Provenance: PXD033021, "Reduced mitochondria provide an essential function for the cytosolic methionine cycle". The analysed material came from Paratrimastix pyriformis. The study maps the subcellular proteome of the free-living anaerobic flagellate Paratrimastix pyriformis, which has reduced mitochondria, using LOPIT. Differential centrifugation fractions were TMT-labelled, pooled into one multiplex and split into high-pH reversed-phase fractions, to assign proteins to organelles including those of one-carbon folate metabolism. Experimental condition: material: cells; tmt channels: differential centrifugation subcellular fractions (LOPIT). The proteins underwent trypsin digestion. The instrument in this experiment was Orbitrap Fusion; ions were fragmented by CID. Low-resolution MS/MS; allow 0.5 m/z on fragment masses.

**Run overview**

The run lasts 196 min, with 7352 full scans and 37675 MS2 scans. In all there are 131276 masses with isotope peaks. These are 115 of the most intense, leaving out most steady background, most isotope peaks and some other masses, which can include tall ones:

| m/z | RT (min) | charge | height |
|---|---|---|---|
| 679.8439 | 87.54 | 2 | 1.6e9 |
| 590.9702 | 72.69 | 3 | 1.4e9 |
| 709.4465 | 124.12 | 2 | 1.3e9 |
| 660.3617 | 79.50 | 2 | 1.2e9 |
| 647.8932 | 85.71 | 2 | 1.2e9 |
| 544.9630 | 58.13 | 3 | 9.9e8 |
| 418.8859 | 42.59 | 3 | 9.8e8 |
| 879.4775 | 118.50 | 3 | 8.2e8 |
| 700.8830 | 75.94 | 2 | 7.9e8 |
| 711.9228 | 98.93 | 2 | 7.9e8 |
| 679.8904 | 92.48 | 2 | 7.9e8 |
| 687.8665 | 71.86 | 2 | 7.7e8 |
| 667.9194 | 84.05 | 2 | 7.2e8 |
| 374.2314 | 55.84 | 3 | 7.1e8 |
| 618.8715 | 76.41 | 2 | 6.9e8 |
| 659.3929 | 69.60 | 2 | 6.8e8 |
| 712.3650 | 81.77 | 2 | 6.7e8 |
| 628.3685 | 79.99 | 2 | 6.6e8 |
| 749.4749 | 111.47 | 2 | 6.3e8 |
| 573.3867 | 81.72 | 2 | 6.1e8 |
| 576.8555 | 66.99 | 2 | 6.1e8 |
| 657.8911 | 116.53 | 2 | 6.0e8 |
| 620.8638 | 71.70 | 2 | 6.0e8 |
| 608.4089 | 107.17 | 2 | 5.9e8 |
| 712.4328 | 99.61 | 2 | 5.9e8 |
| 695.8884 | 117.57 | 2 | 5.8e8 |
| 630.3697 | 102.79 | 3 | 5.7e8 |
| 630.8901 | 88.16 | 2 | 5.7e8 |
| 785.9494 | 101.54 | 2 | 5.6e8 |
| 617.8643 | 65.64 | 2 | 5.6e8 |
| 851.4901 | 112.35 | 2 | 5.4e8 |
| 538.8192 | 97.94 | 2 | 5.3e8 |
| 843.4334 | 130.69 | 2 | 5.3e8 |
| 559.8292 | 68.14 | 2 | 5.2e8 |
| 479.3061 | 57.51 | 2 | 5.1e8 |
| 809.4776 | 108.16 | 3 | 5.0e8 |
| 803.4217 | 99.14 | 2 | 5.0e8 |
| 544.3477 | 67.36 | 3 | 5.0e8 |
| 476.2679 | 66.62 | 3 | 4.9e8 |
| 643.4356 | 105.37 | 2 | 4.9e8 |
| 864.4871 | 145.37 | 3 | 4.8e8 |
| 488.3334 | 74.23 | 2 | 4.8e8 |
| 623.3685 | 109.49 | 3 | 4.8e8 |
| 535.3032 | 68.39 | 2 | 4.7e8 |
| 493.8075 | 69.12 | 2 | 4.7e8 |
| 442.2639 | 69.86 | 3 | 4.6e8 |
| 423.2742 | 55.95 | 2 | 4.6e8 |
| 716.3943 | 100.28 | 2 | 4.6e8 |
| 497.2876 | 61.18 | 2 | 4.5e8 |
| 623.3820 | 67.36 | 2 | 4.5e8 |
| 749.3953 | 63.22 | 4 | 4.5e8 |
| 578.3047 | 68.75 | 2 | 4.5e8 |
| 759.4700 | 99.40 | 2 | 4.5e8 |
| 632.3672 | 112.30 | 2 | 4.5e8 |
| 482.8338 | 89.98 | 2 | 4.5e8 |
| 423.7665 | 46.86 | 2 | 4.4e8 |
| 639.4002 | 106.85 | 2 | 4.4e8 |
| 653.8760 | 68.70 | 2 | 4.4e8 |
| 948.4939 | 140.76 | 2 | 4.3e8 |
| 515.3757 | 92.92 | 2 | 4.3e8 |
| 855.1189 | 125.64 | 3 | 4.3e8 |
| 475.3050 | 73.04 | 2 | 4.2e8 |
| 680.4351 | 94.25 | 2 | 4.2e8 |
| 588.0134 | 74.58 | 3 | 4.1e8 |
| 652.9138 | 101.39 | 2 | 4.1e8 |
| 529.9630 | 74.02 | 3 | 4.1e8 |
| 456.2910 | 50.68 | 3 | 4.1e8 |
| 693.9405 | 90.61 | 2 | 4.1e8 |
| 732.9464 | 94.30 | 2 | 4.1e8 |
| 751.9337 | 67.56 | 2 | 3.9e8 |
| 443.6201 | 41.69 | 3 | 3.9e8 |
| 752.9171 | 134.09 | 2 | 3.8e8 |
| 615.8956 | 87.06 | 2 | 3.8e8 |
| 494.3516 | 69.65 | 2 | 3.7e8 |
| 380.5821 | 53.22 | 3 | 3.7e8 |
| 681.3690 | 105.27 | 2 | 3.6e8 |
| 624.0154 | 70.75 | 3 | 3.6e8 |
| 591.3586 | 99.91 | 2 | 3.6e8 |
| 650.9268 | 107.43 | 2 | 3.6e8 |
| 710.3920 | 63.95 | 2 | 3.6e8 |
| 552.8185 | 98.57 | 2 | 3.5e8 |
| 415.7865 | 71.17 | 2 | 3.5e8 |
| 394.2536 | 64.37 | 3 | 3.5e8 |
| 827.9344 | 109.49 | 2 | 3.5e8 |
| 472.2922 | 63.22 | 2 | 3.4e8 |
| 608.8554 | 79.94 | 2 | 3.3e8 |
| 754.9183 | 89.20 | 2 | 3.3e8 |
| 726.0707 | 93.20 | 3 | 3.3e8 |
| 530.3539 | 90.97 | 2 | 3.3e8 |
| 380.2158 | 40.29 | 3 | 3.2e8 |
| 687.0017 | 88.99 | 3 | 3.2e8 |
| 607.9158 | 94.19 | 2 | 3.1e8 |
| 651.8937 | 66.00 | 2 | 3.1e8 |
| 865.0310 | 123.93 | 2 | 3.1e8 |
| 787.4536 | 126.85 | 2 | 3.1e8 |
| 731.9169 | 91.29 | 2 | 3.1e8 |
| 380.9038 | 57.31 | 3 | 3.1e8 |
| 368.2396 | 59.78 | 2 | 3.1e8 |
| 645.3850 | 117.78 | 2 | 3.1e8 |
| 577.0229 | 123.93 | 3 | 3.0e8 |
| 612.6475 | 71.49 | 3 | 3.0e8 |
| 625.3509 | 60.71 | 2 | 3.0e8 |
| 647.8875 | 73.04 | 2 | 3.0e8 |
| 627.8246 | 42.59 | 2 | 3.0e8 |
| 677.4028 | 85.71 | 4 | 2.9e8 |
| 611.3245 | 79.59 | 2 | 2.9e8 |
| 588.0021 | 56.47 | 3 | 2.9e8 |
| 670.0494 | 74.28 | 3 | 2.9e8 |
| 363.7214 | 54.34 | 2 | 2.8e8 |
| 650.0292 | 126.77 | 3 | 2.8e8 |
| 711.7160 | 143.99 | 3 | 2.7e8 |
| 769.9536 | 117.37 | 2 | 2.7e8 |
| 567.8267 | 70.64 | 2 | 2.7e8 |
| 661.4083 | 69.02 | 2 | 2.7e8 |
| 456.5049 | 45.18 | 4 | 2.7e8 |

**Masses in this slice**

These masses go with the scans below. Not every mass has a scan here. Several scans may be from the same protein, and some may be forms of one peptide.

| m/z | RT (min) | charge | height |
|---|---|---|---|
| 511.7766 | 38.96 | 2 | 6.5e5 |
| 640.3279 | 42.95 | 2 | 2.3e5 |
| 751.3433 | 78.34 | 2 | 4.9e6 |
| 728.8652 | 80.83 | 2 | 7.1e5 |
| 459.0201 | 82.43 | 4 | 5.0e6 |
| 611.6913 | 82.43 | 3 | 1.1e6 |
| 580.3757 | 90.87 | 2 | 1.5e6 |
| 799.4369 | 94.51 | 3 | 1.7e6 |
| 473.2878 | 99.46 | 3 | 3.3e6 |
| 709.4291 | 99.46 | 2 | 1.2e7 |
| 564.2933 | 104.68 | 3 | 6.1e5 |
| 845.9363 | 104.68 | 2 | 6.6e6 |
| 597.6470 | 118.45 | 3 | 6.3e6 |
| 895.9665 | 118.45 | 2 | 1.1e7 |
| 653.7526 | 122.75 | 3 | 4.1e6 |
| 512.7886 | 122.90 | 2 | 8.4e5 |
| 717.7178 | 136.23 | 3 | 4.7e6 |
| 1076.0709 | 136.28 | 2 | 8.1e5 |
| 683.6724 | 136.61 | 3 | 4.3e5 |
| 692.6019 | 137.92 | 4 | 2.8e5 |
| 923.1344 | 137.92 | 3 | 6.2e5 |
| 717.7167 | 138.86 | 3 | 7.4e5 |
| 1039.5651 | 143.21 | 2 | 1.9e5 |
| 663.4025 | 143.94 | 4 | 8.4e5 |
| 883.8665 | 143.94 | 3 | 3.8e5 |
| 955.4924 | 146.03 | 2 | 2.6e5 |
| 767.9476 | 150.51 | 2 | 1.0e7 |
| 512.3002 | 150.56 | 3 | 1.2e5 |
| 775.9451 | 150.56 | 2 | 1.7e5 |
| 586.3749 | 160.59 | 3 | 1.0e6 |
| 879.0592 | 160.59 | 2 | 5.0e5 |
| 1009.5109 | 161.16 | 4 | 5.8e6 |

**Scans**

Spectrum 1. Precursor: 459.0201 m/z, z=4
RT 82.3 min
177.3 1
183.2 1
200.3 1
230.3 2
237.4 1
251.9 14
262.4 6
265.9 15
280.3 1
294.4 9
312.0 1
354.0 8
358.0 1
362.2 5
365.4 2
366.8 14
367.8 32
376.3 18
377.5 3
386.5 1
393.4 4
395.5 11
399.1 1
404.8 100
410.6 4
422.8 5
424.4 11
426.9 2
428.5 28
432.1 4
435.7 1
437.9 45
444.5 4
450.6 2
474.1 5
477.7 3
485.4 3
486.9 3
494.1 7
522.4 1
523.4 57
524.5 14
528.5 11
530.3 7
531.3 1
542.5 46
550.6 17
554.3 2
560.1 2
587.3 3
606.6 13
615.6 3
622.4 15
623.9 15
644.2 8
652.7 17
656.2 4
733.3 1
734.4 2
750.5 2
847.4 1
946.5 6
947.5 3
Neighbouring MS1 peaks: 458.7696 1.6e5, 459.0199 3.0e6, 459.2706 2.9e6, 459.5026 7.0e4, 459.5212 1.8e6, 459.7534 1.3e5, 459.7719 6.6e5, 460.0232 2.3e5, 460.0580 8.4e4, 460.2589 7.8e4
Ions assigned: y_2 2+ (262.4), b_2 2+ (265.9), b_3 2+ (294.4), b_4 2+ (367.8), y_1 (376.3), y_1 iso1 (377.5), b_8 3+ (404.8), b_5 2+ (424.4), b_9 3+ (437.9), y_5 2+ (444.5), y_6 2+ (494.1), y_2 (523.4), y_2 iso1 (524.5), b_2 (530.3), b_2 iso1 (531.3), b_7 2+ (542.5), y_7 2+ (550.6), b_3 (587.3), b_8 2+ (606.6), y_3 (622.4), y_8 2+ (623.9), y_9 2+ (652.7), b_4 (734.4), b_6 (946.5), b_6 iso1 (947.5)
Candidate peptides:
1. [TMT6plex]-YHGFIVHQVFK[TMT6plex] (prob. 99%)

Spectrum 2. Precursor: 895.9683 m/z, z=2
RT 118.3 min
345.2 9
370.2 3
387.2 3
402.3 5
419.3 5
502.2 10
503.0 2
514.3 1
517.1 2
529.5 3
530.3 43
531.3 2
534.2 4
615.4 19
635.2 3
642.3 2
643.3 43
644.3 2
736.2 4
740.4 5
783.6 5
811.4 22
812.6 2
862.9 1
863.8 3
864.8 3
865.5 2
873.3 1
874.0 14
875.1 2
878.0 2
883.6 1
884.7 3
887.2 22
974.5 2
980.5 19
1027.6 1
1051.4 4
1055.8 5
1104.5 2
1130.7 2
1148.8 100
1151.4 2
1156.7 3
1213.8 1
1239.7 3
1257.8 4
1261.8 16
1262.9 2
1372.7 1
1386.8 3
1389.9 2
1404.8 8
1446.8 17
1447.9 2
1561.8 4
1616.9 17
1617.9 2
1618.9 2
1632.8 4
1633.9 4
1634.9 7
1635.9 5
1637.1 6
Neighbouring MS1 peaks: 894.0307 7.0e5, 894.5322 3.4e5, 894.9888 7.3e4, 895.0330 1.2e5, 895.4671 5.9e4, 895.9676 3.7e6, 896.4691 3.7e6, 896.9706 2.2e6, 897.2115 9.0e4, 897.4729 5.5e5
Ions assigned: b_1 (345.2), y_3-NH3 (370.2), y_3 (387.2), b_2 (402.3), a_3 (502.2), b_3 (530.3), b_3 iso1 (531.3), y_4 (534.2), a_4 (615.4), y_5 (635.2), b_4 (643.3), b_4 iso1 (644.3), y_6 (736.2), b_5 (740.4), a_6 (783.6), b_6 (811.4), b_6 iso1 (812.6), y_7-H2O (865.5), precursor-H2O 2+ (887.2), y_8 (980.5), y_9 (1051.4), b_8 (1055.8), y_10-H2O (1130.7), y_10 (1148.8), b_9 (1156.7), b_10-H2O (1239.7), b_10 (1257.8), y_11 (1261.8), y_11 iso1 (1262.9), b_11-H2O (1386.8), y_12 (1389.9), b_11 (1404.8), y_13 (1446.8), y_13 iso1 (1447.9), b_13 (1616.9), b_13 iso1 (1617.9)
Candidate peptides:
1. [TMT6plex]-DGQLPAPFTTFPDR (prob. 99%)

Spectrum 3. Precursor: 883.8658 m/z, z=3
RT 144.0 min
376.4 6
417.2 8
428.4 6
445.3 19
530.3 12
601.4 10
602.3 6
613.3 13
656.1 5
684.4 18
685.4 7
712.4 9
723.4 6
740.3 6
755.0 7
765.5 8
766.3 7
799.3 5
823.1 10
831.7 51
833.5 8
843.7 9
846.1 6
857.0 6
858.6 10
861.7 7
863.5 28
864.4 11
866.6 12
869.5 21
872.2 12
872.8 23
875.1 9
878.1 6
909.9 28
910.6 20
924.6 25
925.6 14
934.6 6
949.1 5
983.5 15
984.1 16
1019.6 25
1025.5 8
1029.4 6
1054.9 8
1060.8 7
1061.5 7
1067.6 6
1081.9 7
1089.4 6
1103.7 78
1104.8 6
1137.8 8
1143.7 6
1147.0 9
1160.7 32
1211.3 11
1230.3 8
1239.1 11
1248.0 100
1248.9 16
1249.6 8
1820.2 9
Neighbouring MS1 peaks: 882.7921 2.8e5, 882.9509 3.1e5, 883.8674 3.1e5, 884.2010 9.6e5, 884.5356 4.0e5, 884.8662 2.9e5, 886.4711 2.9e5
Ions assigned: y_1 (376.4), a_2 (417.2), b_2 (445.3), y_3 (530.3), y_4 (601.4), b_4 (613.3), y_16 3+ (656.1), b_5 (684.4), b_5 iso1 (685.4), y_12 2+ (755.0), b_6 (831.7), y_14 2+ (861.7), b_14 2+ (863.5), precursor-H2O 3+ (878.1), y_15 2+ (909.9), y_7 (924.6), y_7 iso1 (925.6), y_16 2+ (983.5), y_17 2+ (1019.6), y_18 2+ (1054.9), b_18 2+ (1060.8), b_19 2+ (1089.4), b_20 2+ (1137.8)
Candidate peptides:
1. [TMT6plex]-TNPAAFPTLQSLVRPLIAGPK[TMT6plex] (prob. 99%)

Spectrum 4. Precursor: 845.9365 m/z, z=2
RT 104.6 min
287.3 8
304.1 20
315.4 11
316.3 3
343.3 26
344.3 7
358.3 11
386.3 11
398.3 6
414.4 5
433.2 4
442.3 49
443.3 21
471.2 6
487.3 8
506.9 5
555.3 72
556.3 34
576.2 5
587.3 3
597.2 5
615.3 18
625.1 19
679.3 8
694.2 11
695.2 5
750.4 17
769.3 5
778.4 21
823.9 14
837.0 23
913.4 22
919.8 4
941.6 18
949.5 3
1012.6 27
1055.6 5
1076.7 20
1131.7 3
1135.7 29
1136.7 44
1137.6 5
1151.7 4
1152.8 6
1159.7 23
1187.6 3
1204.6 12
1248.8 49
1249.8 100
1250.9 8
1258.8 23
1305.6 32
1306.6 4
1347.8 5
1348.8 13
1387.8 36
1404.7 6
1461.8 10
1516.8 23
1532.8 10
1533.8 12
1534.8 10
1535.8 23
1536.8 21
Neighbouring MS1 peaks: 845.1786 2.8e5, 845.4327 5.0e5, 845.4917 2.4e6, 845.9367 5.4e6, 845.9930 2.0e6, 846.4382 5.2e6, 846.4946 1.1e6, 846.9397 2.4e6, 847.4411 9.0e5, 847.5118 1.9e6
Ions assigned: b_1 (287.3), y_2 (304.1), a_2 (358.3), b_2 (386.3), y_3 (433.2), b_3 (487.3), a_4 (587.3), b_4-H2O (597.2), b_4 (615.3), y_5 (679.3), y_6 (750.4), b_5 (778.4), precursor-H2O 2+ (837.0), y_7 (913.4), b_6 (941.6), b_7 (1012.6), y_8 (1076.7), a_8 (1131.7), b_8 (1159.7), y_9-NH3 (1187.6), y_9 (1204.6), b_9 (1258.8), y_10 (1305.6), y_10 iso1 (1306.6), b_10 (1387.8), y_11 (1404.7), b_11 (1516.8)
Candidate peptides:
1. [TMT6plex]-GVTQYYAFVEER (prob. 99%)

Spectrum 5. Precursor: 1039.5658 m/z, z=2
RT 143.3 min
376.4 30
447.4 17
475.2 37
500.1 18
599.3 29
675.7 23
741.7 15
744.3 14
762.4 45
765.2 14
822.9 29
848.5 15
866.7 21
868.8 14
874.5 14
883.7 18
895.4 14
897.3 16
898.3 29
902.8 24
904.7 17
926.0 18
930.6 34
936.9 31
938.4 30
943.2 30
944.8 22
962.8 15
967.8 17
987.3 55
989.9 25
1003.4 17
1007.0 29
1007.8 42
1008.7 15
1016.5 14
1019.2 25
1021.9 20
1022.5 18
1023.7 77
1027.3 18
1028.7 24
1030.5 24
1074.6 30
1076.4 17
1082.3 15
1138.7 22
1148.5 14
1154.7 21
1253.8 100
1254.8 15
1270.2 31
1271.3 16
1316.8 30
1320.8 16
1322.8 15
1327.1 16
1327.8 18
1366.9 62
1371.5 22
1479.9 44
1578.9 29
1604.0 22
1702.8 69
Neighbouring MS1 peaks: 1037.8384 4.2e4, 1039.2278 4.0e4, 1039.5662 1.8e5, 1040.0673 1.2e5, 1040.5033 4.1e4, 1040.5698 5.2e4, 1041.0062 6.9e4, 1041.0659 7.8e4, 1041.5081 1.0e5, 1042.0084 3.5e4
Ions assigned: y_1 (376.4), y_2 (475.2), b_5 (500.1), b_6 (599.3), y_4 (675.7), y_5 (762.4), y_15-H2O 2+ (930.6), y_7 (1023.7), precursor-H2O 2+ (1030.5), y_8 (1138.7), y_9 (1253.8), y_9 iso1 (1254.8), b_12 (1316.8), y_10 (1366.9), y_11 (1479.9), y_12 (1578.9), b_15 (1604.0), b_16 (1702.8)
Candidate peptides:
1. EAADIVILDDNFSSIVK[TMT6plex] (prob. 99%)

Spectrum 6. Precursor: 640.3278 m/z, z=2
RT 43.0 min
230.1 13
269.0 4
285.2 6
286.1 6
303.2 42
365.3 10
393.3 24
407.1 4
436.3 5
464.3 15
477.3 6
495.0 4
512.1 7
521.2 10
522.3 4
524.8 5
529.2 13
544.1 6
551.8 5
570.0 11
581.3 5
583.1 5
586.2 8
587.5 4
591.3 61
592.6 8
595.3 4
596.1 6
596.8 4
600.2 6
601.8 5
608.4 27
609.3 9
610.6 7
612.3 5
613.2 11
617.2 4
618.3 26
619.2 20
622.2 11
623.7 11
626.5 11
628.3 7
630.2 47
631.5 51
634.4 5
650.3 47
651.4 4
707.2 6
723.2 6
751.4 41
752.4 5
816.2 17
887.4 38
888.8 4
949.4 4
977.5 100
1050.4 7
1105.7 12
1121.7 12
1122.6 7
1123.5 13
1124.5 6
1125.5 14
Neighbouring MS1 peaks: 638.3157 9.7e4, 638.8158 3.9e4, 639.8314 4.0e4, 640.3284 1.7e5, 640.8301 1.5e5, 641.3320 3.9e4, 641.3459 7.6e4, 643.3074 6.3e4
Ions assigned: y_2-H2O (285.2), y_2-NH3 (286.1), y_2 (303.2), a_1 (365.3), b_1 (393.3), a_2 (436.3), b_2 (464.3), b_3 (521.2), b_3 iso1 (522.3), y_4 (529.2), y_5-H2O (612.3), y_5-NH3 (613.2), y_5 (630.2), precursor-H2O 2+ (631.5), b_4 (650.3), b_4 iso1 (651.4), b_5 (751.4), b_5 iso1 (752.4), y_7 (816.2), y_8 (887.4), b_7 (977.5), b_8 (1105.7)
Candidate peptides:
1. [TMT6plex]-YAGETPEQR (prob. 99%)

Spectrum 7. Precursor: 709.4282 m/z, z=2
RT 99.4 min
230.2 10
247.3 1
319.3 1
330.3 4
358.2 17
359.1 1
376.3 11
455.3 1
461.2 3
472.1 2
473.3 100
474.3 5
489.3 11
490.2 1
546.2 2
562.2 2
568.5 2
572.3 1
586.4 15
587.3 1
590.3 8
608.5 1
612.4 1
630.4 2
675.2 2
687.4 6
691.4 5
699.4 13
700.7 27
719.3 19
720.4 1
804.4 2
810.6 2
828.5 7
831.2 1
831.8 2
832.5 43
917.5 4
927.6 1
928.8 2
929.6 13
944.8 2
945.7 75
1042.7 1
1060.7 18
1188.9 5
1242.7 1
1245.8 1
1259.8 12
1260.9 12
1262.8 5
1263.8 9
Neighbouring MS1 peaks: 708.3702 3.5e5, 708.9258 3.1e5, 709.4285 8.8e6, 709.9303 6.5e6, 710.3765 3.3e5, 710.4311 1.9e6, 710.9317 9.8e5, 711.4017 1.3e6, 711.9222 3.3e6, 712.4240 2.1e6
Ions assigned: a_1 (330.3), b_1 (358.2), b_1 iso1 (359.1), y_1 (376.3), a_2 (461.2), b_2-NH3 (472.1), y_2 (473.3), y_2 iso1 (474.3), b_2 (489.3), b_2 iso1 (490.2), y_3 (586.4), y_3 iso1 (587.3), b_3 (590.3), a_4 (691.4), y_4 (699.4), precursor-H2O 2+ (700.7), b_4 (719.3), b_4 iso1 (720.4), a_5 (804.4), y_5 (828.5), b_5 (832.5), a_6 (917.5), y_6 (929.6), b_6 (945.7), y_7 (1060.7)
Candidate peptides:
1. [TMT6plex]-QMTELLPK[TMT6plex] (prob. 99%)

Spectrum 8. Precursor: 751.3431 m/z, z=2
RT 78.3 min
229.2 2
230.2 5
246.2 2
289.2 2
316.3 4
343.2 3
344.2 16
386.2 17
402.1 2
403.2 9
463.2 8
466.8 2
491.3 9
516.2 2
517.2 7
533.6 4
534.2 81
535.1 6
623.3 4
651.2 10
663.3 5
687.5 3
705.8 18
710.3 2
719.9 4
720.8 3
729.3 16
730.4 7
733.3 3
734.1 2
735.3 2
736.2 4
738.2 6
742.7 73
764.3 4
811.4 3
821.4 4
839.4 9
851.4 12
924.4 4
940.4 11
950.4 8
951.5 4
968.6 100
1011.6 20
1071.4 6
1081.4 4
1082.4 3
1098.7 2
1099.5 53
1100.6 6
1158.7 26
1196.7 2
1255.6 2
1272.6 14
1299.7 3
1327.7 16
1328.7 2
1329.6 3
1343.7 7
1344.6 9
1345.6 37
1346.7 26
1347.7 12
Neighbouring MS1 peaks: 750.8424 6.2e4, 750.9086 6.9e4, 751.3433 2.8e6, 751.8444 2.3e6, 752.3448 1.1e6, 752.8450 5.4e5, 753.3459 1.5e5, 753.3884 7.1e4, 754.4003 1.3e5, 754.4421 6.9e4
Ions assigned: y_2-NH3 (289.2), a_1 (316.3), b_1 (344.2), y_3-NH3 (386.2), y_3 (403.2), a_2 (463.2), b_2 (491.3), y_4-H2O (516.2), y_4-NH3 (517.2), y_4 (534.2), y_4 iso1 (535.1), a_3 (623.3), b_3 (651.2), y_5 (663.3), a_4 (710.3), b_4 (738.2), precursor-H2O 2+ (742.7), y_6 (764.3), a_5 (811.4), b_5-H2O (821.4), b_5 (839.4), y_7 (851.4), a_6 (940.4), b_6-H2O (950.4), b_6 (968.6), y_8 (1011.6), b_7-H2O (1081.4), b_7 (1099.5), b_7 iso1 (1100.6), y_9 (1158.7), b_8 (1196.7), b_9 (1327.7), b_9 iso1 (1328.7)
Candidate peptides:
1. [TMT6plex]-NFC[Carbamidomethyl]STEMPMR (prob. 99%)

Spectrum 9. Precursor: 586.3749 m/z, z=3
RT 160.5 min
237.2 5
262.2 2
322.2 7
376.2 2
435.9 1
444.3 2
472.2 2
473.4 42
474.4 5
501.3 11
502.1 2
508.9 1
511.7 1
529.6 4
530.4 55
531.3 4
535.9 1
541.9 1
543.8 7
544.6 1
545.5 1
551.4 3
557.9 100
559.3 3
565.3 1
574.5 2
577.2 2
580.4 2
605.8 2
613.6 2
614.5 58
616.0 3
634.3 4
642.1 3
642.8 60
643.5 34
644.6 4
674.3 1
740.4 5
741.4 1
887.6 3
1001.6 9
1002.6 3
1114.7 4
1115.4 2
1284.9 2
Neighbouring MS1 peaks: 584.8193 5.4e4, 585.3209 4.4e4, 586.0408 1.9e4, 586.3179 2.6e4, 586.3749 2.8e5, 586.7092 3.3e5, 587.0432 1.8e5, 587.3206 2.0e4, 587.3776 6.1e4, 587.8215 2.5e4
Ions assigned: y_2 2+ (237.2), y_4 2+ (322.2), b_6 2+ (444.3), y_2 (473.4), y_2 iso1 (474.4), b_7 2+ (501.3), y_3 (530.4), y_3 iso1 (531.3), b_8 2+ (557.9), precursor-H2O 3+ (580.4), b_9 2+ (614.5), b_10 2+ (642.8), y_4 (643.5), y_4 iso1 (644.6), b_5 (740.4), b_5 iso1 (741.4), b_6 (887.6), b_7 (1001.6), b_7 iso1 (1002.6), b_8 (1114.7)
Candidate peptides:
1. [TMT6plex]-LLNGLFNIIGPK[TMT6plex] (prob. 99%)

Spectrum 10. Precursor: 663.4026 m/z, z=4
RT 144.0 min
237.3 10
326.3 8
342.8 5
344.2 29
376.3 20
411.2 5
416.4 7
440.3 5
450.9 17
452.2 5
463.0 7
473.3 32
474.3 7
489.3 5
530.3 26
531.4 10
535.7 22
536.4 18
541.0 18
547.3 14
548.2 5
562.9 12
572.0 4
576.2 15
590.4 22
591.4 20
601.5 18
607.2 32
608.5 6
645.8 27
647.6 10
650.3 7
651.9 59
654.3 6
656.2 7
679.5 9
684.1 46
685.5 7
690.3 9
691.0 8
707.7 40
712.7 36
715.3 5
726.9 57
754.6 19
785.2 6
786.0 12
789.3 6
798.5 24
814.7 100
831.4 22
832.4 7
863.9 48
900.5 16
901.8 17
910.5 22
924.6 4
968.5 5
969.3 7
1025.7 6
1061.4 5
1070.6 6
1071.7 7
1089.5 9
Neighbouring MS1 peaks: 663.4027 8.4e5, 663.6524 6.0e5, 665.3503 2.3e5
Ions assigned: y_2 2+ (237.3), y_1 (376.3), y_7 2+ (463.0), y_2 (473.3), y_2 iso1 (474.3), y_3 (530.3), y_3 iso1 (531.4), y_8 2+ or y_13 3+ (541.0), y_9 2+ (590.4), y_4 (601.5), y_15 3+ (607.2), b_11 2+ (679.5), y_11 2+ (690.3), b_12-H2O 2+ (726.9), y_12 2+ (754.6), b_6 (831.4), b_6 iso1 (832.4), b_14 2+ (863.9), a_7 (900.5), b_7-H2O or y_15 2+ (910.5), y_7 (924.6), b_19 2+ (1089.5)
Candidate peptides:
1. [TMT6plex]-TNPAAFPTLQSLVRPLIAGPK[TMT6plex] picked at isotope +1 (prob. 95%)

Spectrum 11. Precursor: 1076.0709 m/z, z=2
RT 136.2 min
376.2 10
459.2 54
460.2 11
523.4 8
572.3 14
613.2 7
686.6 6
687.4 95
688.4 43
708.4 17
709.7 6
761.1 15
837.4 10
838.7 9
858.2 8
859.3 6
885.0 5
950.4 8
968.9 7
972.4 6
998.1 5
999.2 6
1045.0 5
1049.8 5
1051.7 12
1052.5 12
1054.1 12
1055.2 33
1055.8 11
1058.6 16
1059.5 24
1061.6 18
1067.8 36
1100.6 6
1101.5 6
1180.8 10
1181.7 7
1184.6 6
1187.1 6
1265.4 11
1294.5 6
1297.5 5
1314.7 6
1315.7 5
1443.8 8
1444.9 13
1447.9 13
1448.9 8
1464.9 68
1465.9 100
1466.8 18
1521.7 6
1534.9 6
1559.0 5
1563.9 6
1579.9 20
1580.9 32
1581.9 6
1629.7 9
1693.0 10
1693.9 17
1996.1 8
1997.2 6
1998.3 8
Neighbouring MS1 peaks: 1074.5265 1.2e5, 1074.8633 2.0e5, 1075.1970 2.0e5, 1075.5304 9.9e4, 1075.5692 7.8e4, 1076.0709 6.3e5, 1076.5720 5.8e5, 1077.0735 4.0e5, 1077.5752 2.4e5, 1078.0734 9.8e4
Ions assigned: y_1 (376.2), b_2 (459.2), b_2 iso1 (460.2), y_2 (523.4), b_3 (572.3), b_4 (687.4), b_4 iso1 (688.4), y_4 (708.4), y_5 (837.4), b_6 (858.2), y_6 (950.4), y_7 (1051.7), b_8 (1100.6), y_8 (1180.8), y_8 iso1 (1181.7), b_9-NH3 (1184.6), b_10-NH3 (1297.5), b_10 (1314.7), b_10 iso1 (1315.7), b_11 (1443.8), y_11-NH3 (1447.9), y_11-NH3 iso1 (1448.9), y_11 (1464.9), y_12 (1579.9), y_13 (1693.0)
Candidate peptides:
1. [TMT6plex]-NDIN[Deamidated]GNIETLENAFK[TMT6plex] (prob. 95%)

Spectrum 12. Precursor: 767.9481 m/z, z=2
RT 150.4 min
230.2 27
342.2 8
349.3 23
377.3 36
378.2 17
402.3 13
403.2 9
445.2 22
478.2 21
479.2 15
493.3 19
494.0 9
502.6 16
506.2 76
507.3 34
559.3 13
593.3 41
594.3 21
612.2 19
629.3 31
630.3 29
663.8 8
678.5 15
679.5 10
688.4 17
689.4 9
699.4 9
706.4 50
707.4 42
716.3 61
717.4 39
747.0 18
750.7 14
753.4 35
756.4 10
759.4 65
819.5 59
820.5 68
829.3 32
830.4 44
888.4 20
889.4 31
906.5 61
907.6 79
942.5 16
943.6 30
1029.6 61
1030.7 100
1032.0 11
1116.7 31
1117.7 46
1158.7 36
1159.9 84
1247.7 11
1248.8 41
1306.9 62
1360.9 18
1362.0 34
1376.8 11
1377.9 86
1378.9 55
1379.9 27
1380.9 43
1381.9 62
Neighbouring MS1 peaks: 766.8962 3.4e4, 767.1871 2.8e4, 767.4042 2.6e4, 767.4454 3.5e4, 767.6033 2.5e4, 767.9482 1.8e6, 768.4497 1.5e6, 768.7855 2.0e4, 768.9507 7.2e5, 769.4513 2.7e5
Ions assigned: a_1 (349.3), b_1 (377.3), y_3-NH3 (402.3), a_2 (478.2), b_2 (506.2), b_2 iso1 (507.3), b_3 (593.3), y_5-NH3 (612.2), y_5 (629.3), a_4 (678.5), b_4-H2O (688.4), b_4-H2O iso1 (689.4), y_6-NH3 (699.4), b_4 (706.4), y_6 (716.3), b_5 (819.5), y_7 (829.3), b_6-H2O (888.4), b_6 (906.5), y_8 (942.5), y_9 (1029.6), b_8 (1116.7), y_10 (1158.7), b_9 (1247.7)
Candidate peptides:
1. [TMT6plex]-FESLLSPIMLR (prob. 99%)

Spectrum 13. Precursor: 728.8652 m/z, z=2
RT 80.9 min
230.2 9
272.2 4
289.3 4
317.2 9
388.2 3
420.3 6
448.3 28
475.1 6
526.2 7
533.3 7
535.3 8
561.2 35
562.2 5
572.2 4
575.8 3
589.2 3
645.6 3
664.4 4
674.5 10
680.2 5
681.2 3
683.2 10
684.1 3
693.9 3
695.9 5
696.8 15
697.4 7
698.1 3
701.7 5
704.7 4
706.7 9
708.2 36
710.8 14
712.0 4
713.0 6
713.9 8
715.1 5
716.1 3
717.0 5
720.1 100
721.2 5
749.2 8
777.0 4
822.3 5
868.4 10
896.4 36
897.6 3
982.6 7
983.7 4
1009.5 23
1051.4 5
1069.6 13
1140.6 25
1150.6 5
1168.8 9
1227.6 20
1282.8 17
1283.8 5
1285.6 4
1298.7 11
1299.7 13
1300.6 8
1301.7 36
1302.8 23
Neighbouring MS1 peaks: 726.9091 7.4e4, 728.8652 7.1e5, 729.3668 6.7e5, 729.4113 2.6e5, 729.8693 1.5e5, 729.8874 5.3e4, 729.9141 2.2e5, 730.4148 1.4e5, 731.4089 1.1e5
Ions assigned: y_2-NH3 (272.2), b_1 (317.2), y_3 (388.2), a_2 (420.3), b_2 (448.3), y_4 (475.1), a_3 (533.3), b_3 (561.2), b_3 iso1 (562.2), y_5-NH3 (572.2), y_5 (589.2), b_4 (708.2), precursor-H2O 2+ (720.1), y_6 (749.2), b_5 (868.4), y_7 (896.4), b_6 (982.6), b_6 iso1 (983.7), y_8 (1009.5), b_7-H2O (1051.4), b_7 (1069.6), y_9 (1140.6), b_8-H2O (1150.6), b_8 (1168.8), b_9 (1282.8), b_9 iso1 (1283.8)
Candidate peptides:
1. [TMT6plex]-SMIFC[Carbamidomethyl]NSVNR (prob. 99%)

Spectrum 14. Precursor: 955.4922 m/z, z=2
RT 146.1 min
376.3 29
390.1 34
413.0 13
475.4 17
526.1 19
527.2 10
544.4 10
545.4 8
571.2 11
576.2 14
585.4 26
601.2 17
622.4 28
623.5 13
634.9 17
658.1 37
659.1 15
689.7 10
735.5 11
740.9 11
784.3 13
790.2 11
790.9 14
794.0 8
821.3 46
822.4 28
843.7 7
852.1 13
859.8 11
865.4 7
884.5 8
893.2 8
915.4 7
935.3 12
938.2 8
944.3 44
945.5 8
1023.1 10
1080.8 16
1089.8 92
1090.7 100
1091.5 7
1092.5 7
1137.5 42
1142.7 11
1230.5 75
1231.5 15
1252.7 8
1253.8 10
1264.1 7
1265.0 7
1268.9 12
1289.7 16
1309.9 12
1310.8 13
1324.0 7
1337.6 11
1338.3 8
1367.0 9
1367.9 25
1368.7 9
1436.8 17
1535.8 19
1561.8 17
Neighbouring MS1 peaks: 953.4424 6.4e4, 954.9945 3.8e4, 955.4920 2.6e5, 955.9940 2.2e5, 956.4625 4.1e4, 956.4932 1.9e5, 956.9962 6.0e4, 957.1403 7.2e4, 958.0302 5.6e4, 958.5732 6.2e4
Ions assigned: y_1 (376.3), b_4-H2O (413.0), y_2 (475.4), b_5-H2O (526.1), b_5 (544.4), b_6 (601.2), y_3 (622.4), y_3 iso1 (623.5), b_7 (658.1), b_7 iso1 (659.1), y_4 (735.5), b_8 (821.3), b_8 iso1 (822.4), y_7 (1089.8), y_8 (1252.7), y_9 (1309.9)
Candidate peptides:
1. [Acetyl]-GDESLGGYPQELFVK[TMT6plex] (prob. 99%)

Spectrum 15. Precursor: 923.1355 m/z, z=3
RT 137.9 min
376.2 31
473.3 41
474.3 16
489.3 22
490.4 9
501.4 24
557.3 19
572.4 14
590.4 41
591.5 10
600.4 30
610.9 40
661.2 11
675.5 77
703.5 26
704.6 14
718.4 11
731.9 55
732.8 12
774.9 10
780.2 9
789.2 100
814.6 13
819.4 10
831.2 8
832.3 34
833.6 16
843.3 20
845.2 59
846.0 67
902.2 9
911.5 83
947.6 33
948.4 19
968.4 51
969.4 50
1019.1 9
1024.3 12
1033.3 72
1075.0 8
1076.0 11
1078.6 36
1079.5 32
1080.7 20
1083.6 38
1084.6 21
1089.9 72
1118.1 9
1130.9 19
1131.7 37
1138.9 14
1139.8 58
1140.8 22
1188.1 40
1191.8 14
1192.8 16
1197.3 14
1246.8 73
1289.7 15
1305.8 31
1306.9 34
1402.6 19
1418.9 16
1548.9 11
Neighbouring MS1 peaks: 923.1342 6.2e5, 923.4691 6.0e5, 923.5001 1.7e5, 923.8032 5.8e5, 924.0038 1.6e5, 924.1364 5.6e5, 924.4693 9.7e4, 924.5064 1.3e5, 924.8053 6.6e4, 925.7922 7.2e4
Ions assigned: y_1 (376.2), b_2 (473.3), b_2 iso1 (474.3), y_2 (489.3), y_2 iso1 (490.4), y_3-H2O (572.4), y_3 (590.4), y_3 iso1 (591.5), b_8 2+ (610.9), b_9 2+ (675.5), y_4 (703.5), y_4 iso1 (704.6), b_10 2+ (731.9), b_11 2+ (789.2), y_5-H2O (814.6), y_5 (832.3), y_12 2+ (843.3), b_12 2+ (845.2), y_6 (947.6), y_6 iso1 (948.4), b_14 2+ (968.4), b_15 2+ (1033.3), y_16 2+ (1075.0), y_7 (1078.6), b_7 (1083.6), b_7 iso1 (1084.6), b_16 2+ (1089.9), y_8 (1191.8), y_9 (1305.8), y_10 (1418.9)
Candidate peptides:
1. [TMT6plex]-DQFMC[Carbamidomethyl]TAHEINLMDELTLK[TMT6plex] (prob. 99%)

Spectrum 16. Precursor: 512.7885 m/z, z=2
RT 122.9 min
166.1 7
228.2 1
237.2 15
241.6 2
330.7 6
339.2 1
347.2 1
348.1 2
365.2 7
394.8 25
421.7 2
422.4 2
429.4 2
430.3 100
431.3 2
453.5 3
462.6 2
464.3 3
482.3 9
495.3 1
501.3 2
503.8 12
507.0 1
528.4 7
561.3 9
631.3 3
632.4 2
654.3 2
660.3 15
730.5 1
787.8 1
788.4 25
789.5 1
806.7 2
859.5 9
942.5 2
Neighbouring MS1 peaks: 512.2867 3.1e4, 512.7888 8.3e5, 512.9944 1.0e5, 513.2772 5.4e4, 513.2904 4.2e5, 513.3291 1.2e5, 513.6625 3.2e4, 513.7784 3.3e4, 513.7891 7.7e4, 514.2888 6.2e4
Ions assigned: y_1 (166.1), y_2 (237.2), y_3 (365.2), y_4 (464.3), precursor-H2O 2+ (503.8), b_3 (561.3), b_4 (660.3), b_5 (788.4), b_5 iso1 (789.5), b_6 (859.5)
Candidate peptides:
1. [TMT6plex]-MTVVQAF (prob. 99%)

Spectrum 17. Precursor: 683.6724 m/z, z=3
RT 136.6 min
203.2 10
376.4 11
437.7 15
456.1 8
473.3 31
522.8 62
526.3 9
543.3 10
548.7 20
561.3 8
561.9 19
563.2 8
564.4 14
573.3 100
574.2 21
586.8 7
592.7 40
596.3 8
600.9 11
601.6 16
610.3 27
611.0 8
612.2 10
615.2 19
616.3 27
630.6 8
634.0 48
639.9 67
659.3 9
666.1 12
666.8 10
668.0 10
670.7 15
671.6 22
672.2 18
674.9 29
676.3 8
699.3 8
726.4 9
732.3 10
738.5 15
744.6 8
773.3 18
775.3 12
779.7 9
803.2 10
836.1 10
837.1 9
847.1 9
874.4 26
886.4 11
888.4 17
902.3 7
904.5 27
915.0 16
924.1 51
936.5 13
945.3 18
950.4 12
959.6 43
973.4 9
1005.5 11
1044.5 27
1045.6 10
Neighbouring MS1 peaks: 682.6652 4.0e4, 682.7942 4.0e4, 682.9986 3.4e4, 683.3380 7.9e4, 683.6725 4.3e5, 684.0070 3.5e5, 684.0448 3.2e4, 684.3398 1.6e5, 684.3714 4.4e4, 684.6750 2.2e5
Ions assigned: y_2 (203.2), b_7 2+ (473.3), b_8 2+ (522.8), b_9-H2O 2+ (564.4), b_9 2+ (573.3), b_10-H2O 2+ (592.7), b_11 2+ (659.3), b_4 (676.3), y_8 (732.3), b_13 2+ (738.5), b_5 (775.3), y_9 (847.1), b_6 (874.4), b_16 2+ (888.4), y_10 (904.5), b_17-H2O 2+ (915.0), b_17 2+ (924.1), b_7 (945.3), b_18 2+ (959.6), y_11 (1005.5), b_8 (1044.5), b_8 iso1 (1045.6)
Candidate peptides:
1. [TMT6plex]-AMDEVVAVTGDGTNDAAAL (prob. 90%)

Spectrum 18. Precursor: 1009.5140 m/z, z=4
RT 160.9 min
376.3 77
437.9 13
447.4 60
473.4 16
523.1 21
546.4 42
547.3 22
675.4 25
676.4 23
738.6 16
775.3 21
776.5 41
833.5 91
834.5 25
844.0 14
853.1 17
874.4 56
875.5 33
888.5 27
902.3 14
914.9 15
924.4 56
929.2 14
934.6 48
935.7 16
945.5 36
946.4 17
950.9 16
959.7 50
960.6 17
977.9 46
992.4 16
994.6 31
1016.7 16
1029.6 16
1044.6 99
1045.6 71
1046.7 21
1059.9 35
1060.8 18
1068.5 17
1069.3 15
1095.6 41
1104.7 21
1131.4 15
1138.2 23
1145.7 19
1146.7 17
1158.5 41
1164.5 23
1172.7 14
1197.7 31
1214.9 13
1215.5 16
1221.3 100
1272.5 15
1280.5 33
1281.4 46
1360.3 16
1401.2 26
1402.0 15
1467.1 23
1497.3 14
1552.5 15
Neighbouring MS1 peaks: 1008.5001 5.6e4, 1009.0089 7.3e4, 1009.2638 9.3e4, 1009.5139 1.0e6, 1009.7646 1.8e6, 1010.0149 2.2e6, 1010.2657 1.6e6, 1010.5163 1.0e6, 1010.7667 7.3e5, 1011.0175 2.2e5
Against scan 17, this peptide measures about 1986.03 Da heavier. Recurring here: that scan's b_5, b_6, b_7, b_7 2+, b_8, b_16 2+ and b_18 2+.
Ions assigned: y_1 (376.3), b_6 2+ (437.9), y_2 (447.4), b_7 2+ (473.4), y_3 (546.4), y_4 (675.4), b_5 (775.3), y_5 (776.5), y_6 (833.5), y_6 iso1 (834.5), b_15 2+ (853.1), b_6 (874.4), b_6 iso1 (875.5), b_16 2+ (888.5), y_7 (934.6), y_7 iso1 (935.7), b_7 (945.5), b_7 iso1 (946.4), b_18 2+ (959.7), y_8-H2O (1029.6), b_8 (1044.6), b_8 iso1 (1045.6), y_19 2+ (1059.9), y_20 2+ (1095.6), y_9 (1104.7), b_9 (1145.7), b_9 iso1 (1146.7), b_24 2+ or y_24 2+ (1280.5), b_27 2+ (1401.2)
Candidate peptides:
1. [TMT6plex]-AMDEVVAVTGDGTNDAAALNEADVGLAMGITGTEVAK[TMT6plex] (prob. 99%)

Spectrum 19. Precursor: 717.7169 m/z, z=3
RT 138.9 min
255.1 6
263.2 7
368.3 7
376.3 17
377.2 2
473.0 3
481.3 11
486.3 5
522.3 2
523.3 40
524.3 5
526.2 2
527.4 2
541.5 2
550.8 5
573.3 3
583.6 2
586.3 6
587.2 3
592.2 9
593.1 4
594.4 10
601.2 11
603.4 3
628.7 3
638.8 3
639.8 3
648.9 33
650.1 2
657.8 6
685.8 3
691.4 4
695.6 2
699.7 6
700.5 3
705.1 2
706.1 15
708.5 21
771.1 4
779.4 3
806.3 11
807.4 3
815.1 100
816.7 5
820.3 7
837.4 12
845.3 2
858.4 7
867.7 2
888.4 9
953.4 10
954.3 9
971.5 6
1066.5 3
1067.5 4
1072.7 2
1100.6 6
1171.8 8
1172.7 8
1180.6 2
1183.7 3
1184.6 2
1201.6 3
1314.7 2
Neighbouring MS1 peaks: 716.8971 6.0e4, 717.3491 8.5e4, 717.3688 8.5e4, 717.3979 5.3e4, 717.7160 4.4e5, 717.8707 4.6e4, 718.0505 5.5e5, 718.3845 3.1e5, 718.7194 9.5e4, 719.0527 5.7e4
Ions assigned: y_1 (376.3), y_1 iso1 (377.2), b_7 2+ (486.3), y_2 (523.3), y_2 iso1 (524.3), b_8 2+ (550.8), b_3 (573.3), b_9-H2O 2+ (592.2), y_3 (594.4), b_9 2+ (601.2), b_10-H2O 2+ (648.9), b_10 2+ (657.8), y_4-NH3 (691.4), y_4 (708.5), b_12 2+ (779.4), b_13-H2O 2+ or b_13-NH3 2+ (806.3), b_13 2+ (815.1), y_5 (837.4), b_6 (858.4), b_14 2+ (888.4), b_7-H2O (953.4), b_7 (971.5), b_8 (1100.6), y_8 (1180.6), b_9 (1201.6), b_10 (1314.7)
Candidate peptides:
1. [TMT6plex]-N[Deamidated]DINGNIETLENAFK[TMT6plex] (prob. 45%)
2. [TMT6plex]-NDIN[Deamidated]GNIETLENAFK[TMT6plex] (prob. 45%)
3. [TMT6plex]-NDINGN[Deamidated]IETLENAFK[TMT6plex] (prob. 10%)
Localization is not certain.

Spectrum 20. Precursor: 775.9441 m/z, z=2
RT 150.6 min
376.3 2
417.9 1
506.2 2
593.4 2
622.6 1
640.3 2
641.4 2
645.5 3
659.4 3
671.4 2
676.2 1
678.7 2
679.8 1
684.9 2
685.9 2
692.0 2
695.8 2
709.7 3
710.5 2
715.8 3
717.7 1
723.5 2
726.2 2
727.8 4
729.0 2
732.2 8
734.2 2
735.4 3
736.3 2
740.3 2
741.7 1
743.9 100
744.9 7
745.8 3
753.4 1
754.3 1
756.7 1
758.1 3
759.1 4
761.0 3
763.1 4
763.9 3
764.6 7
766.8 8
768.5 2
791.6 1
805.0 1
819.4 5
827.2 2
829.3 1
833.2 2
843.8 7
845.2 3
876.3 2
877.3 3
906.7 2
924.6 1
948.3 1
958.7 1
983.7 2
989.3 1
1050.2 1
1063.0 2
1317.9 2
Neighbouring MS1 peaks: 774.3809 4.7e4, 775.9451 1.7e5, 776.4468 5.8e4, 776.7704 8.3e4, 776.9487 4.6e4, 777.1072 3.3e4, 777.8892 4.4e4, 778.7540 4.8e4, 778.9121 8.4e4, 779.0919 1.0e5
Relative to scan 12, this peptide measures about 15.99 Da heavier. Shared peaks include scan 12's b_2, b_3 and b_5. Moved by the same mass: that scan's y_5 to 645.5, y_6 to 732.2.
Ions assigned: b_2 (506.2), b_3 (593.4), y_5 (645.5), y_6 (732.2), b_5 (819.4)
Candidate peptides:
1. [TMT6plex]-FESLLSPIM[Oxidation]LR (prob. 90%)

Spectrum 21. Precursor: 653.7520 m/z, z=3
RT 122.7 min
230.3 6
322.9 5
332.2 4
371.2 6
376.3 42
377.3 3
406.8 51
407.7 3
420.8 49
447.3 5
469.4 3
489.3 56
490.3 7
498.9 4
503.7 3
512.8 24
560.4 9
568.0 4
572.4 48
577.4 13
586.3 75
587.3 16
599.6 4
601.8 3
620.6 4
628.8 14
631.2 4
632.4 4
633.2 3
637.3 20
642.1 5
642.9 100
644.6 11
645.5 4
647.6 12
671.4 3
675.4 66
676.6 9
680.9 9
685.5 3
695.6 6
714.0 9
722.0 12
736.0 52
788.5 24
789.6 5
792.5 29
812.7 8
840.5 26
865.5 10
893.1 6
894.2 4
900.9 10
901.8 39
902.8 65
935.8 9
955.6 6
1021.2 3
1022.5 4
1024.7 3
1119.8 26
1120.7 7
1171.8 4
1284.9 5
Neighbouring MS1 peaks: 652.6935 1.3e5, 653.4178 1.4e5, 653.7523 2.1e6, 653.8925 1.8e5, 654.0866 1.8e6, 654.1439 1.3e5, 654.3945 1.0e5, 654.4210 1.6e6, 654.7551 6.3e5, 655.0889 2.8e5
Ions assigned: b_2 2+ (322.9), b_3 2+ (371.2), y_1 (376.3), y_1 iso1 (377.3), b_4 2+ (420.8), b_5 2+ (469.4), y_2 (489.3), y_2 iso1 (490.3), b_6 2+ (512.8), y_7 2+ (560.4), b_7-H2O 2+ (577.4), b_7 2+ (586.3), b_8 2+ (642.9), b_2 (644.6), b_2 iso1 (645.5), y_3 (675.4), y_3 iso1 (676.6), b_9 2+ (736.0), y_4 (788.5), y_4 iso1 (789.6), b_10 2+ (792.5), a_4 (812.7), b_4 (840.5), y_5 (935.8), y_6 (1022.5), b_6 (1024.7), y_7 (1119.8), y_7 iso1 (1120.7), b_7 (1171.8), b_8 (1284.9)
Candidate peptides:
1. [TMT6plex]-K[TMT6plex]GPVPSFLWLK[TMT6plex] (prob. 99%)

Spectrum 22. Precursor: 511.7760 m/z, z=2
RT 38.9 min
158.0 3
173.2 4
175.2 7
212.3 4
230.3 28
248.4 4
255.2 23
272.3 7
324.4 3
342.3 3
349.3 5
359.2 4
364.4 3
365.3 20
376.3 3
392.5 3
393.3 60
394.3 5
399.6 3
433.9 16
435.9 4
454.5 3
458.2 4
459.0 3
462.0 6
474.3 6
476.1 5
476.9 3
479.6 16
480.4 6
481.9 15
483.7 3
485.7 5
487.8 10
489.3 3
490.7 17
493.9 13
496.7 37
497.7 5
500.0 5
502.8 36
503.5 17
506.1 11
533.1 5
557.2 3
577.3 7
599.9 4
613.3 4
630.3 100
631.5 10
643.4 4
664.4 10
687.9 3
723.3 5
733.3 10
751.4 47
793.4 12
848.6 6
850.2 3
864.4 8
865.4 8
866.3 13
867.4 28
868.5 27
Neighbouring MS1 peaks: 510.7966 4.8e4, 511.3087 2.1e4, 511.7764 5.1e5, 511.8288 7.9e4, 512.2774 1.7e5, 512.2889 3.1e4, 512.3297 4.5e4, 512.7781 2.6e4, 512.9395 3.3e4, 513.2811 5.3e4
Ions assigned: y_1 (175.2), y_2-NH3 (255.2), y_2 (272.3), y_3-NH3 (342.3), y_3 (359.2), a_1 (365.3), b_1 (393.3), b_1 iso1 (394.3), precursor-H2O 2+ (502.8), b_3 (577.3), y_6-NH3 (613.3), y_6 (630.3), b_4 (664.4), b_5-H2O (733.3), b_5 (751.4), b_6 (848.6)
Candidate peptides:
1. [TMT6plex]-YPSSSPR (prob. 99%)

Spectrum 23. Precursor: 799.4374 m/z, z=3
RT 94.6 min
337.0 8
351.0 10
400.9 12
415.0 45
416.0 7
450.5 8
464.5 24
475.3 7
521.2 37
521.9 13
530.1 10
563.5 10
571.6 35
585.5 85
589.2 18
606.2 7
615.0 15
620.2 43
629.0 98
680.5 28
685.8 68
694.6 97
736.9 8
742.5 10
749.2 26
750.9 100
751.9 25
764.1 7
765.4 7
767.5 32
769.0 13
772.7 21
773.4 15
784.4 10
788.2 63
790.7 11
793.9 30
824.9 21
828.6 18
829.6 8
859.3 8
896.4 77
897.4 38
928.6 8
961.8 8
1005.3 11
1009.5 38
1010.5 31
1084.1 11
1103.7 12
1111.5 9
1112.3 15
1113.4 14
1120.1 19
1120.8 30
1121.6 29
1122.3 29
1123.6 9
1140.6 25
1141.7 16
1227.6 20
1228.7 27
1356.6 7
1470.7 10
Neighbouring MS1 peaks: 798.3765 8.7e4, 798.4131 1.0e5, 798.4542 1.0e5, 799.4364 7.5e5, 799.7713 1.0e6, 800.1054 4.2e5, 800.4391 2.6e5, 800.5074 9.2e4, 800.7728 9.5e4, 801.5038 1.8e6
Relative to scan 13, the neutral mass is about 939.57 Da heavier. The peaks in common include scan 13's y_4, y_5, y_6, y_7, y_8 and y_9.
Ions assigned: b_2 2+ (351.0), b_3 2+ (415.0), b_4 2+ (464.5), y_4 (475.3), b_5 2+ (521.2), b_6 2+ (585.5), y_5 (589.2), b_7 2+ (629.0), b_8 2+ (694.6), y_6 (749.2), b_9 2+ (750.9), b_10 2+ (824.9), b_3 (828.6), b_3 iso1 (829.6), y_7 (896.4), y_7 iso1 (897.4), b_12 2+ (961.8), b_13 2+ (1005.3), y_8 (1009.5), y_8 iso1 (1010.5), b_15 2+ (1111.5), y_9 (1140.6), y_9 iso1 (1141.7), y_10 (1227.6)
Candidate peptides:
1. [TMT6plex]-K[TMT6plex]LQVNQSMIFC[Carbamidomethyl]NSVNR (prob. 99%)

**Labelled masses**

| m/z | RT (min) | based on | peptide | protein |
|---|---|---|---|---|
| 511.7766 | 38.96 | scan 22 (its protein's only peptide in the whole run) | [TMT6plex]-YPSSSPR | RRM domain-containing protein (A0ABQ8UU42) (rests on one peptide) |
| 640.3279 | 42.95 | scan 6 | [TMT6plex]-YAGETPEQR | Sulfurtransferase (A0ABQ8U5C7) |
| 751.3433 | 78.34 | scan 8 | [TMT6plex]-NFC[Carbamidomethyl]STEMPMR | Glycolipid transfer protein (A0ABQ8UIY4) |
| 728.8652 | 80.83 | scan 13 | [TMT6plex]-SMIFC[Carbamidomethyl]NSVNR | DEAD-box ATP-dependent RNA helicase 6 (A0ABQ8UKN7) |
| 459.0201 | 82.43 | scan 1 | [TMT6plex]-YHGFIVHQVFK[TMT6plex] | Glycolipid transfer protein (A0ABQ8UIY4) |
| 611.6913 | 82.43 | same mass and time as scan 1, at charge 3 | [TMT6plex]-YHGFIVHQVFK[TMT6plex] | Glycolipid transfer protein (A0ABQ8UIY4) |
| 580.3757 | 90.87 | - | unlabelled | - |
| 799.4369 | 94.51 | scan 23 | [TMT6plex]-K[TMT6plex]LQVNQSMIFC[Carbamidomethyl]NSVNR | DEAD-box ATP-dependent RNA helicase 6 (A0ABQ8UKN7) |
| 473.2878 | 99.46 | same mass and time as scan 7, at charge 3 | [TMT6plex]-QMTELLPK[TMT6plex] | Ion-transporting P-type ATPase (A0ABQ8UUE7) |
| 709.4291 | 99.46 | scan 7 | [TMT6plex]-QMTELLPK[TMT6plex] | Ion-transporting P-type ATPase (A0ABQ8UUE7) |
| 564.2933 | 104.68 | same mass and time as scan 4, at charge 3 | [TMT6plex]-GVTQYYAFVEER | DEAD-box ATP-dependent RNA helicase 6 (A0ABQ8UKN7) |
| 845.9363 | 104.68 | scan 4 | [TMT6plex]-GVTQYYAFVEER | DEAD-box ATP-dependent RNA helicase 6 (A0ABQ8UKN7) |
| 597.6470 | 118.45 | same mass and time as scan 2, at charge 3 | [TMT6plex]-DGQLPAPFTTFPDR | Sulfurtransferase (A0ABQ8U5C7) |
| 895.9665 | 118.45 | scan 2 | [TMT6plex]-DGQLPAPFTTFPDR | Sulfurtransferase (A0ABQ8U5C7) |
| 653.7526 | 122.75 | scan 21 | [TMT6plex]-K[TMT6plex]GPVPSFLWLK[TMT6plex] | Glycolipid transfer protein (A0ABQ8UIY4) |
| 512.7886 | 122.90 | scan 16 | [TMT6plex]-MTVVQAF | Ion-transporting P-type ATPase (A0ABQ8UUE7) |
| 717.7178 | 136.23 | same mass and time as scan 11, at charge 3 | [TMT6plex]-NDIN[Deamidated]GNIETLENAFK[TMT6plex] | Glycolipid transfer protein (A0ABQ8UIY4) |
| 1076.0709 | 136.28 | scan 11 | [TMT6plex]-NDIN[Deamidated]GNIETLENAFK[TMT6plex] | Glycolipid transfer protein (A0ABQ8UIY4) |
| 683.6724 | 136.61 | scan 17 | [TMT6plex]-AMDEVVAVTGDGTNDAAAL | Ion-transporting P-type ATPase (A0ABQ8UUE7) |
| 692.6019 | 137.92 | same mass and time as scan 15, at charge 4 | [TMT6plex]-DQFMC[Carbamidomethyl]TAHEINLMDELTLK[TMT6plex] | DEAD-box ATP-dependent RNA helicase 6 (A0ABQ8UKN7) |
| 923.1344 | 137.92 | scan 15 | [TMT6plex]-DQFMC[Carbamidomethyl]TAHEINLMDELTLK[TMT6plex] | DEAD-box ATP-dependent RNA helicase 6 (A0ABQ8UKN7) |
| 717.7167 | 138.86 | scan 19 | [TMT6plex]-N[Deamidated]DINGNIETLENAFK[TMT6plex] (site uncertain) | Glycolipid transfer protein (A0ABQ8UIY4) |
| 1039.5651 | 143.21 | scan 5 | EAADIVILDDNFSSIVK[TMT6plex] | Ion-transporting P-type ATPase (A0ABQ8UUE7) |
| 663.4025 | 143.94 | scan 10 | [TMT6plex]-TNPAAFPTLQSLVRPLIAGPK[TMT6plex] picked at isotope +1 | Glycolipid transfer protein (A0ABQ8UIY4) |
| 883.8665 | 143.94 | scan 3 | [TMT6plex]-TNPAAFPTLQSLVRPLIAGPK[TMT6plex] | Glycolipid transfer protein (A0ABQ8UIY4) |
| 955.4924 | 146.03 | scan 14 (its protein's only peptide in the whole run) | [Acetyl]-GDESLGGYPQELFVK[TMT6plex] | TNF receptor-associated factor 3 (A0ABQ8USE3) (rests on one peptide) |
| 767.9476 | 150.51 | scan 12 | [TMT6plex]-FESLLSPIMLR | Ion-transporting P-type ATPase (A0ABQ8UUE7) |
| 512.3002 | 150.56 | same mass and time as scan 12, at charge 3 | [TMT6plex]-FESLLSPIMLR | Ion-transporting P-type ATPase (A0ABQ8UUE7) |
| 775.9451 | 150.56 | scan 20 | [TMT6plex]-FESLLSPIM[Oxidation]LR | Ion-transporting P-type ATPase (A0ABQ8UUE7) |
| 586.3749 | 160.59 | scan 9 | [TMT6plex]-LLNGLFNIIGPK[TMT6plex] | Glycolipid transfer protein (A0ABQ8UIY4) |
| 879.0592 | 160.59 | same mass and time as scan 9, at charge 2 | [TMT6plex]-LLNGLFNIIGPK[TMT6plex] | Glycolipid transfer protein (A0ABQ8UIY4) |
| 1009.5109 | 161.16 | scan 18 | [TMT6plex]-AMDEVVAVTGDGTNDAAALNEADVGLAMGITGTEVAK[TMT6plex] | Ion-transporting P-type ATPase (A0ABQ8UUE7) |

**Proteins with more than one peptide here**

- Scans 1, 3, 8, 9, 10, 11, 19 and 21: 6 peptides of Glycolipid transfer protein (PAPYR_5931, A0ABQ8UIY4). These scans cover residues 47-58, 65-100, 103-113, 125-134 and 148-158 of its 346 residues.
- Scans 2 and 6: 2 peptides of Sulfurtransferase (PAPYR_10709, A0ABQ8U5C7). These scans cover residues 140-153 and 327-335 of its 530 residues.
- Scans 4, 13, 15 and 23: 4 peptides of DEAD-box ATP-dependent RNA helicase 6 (PAPYR_4172, A0ABQ8UKN7). These scans cover residues 287-317 and 329-344 of its 474 residues.
- Scans 5, 7, 12, 16, 17, 18 and 20: 6 peptides of Ion-transporting P-type ATPase (PAPYR_761, A0ABQ8UUE7). These scans cover residues 388-394, 665-672, 693-746 and 819-829 of its 1045 residues.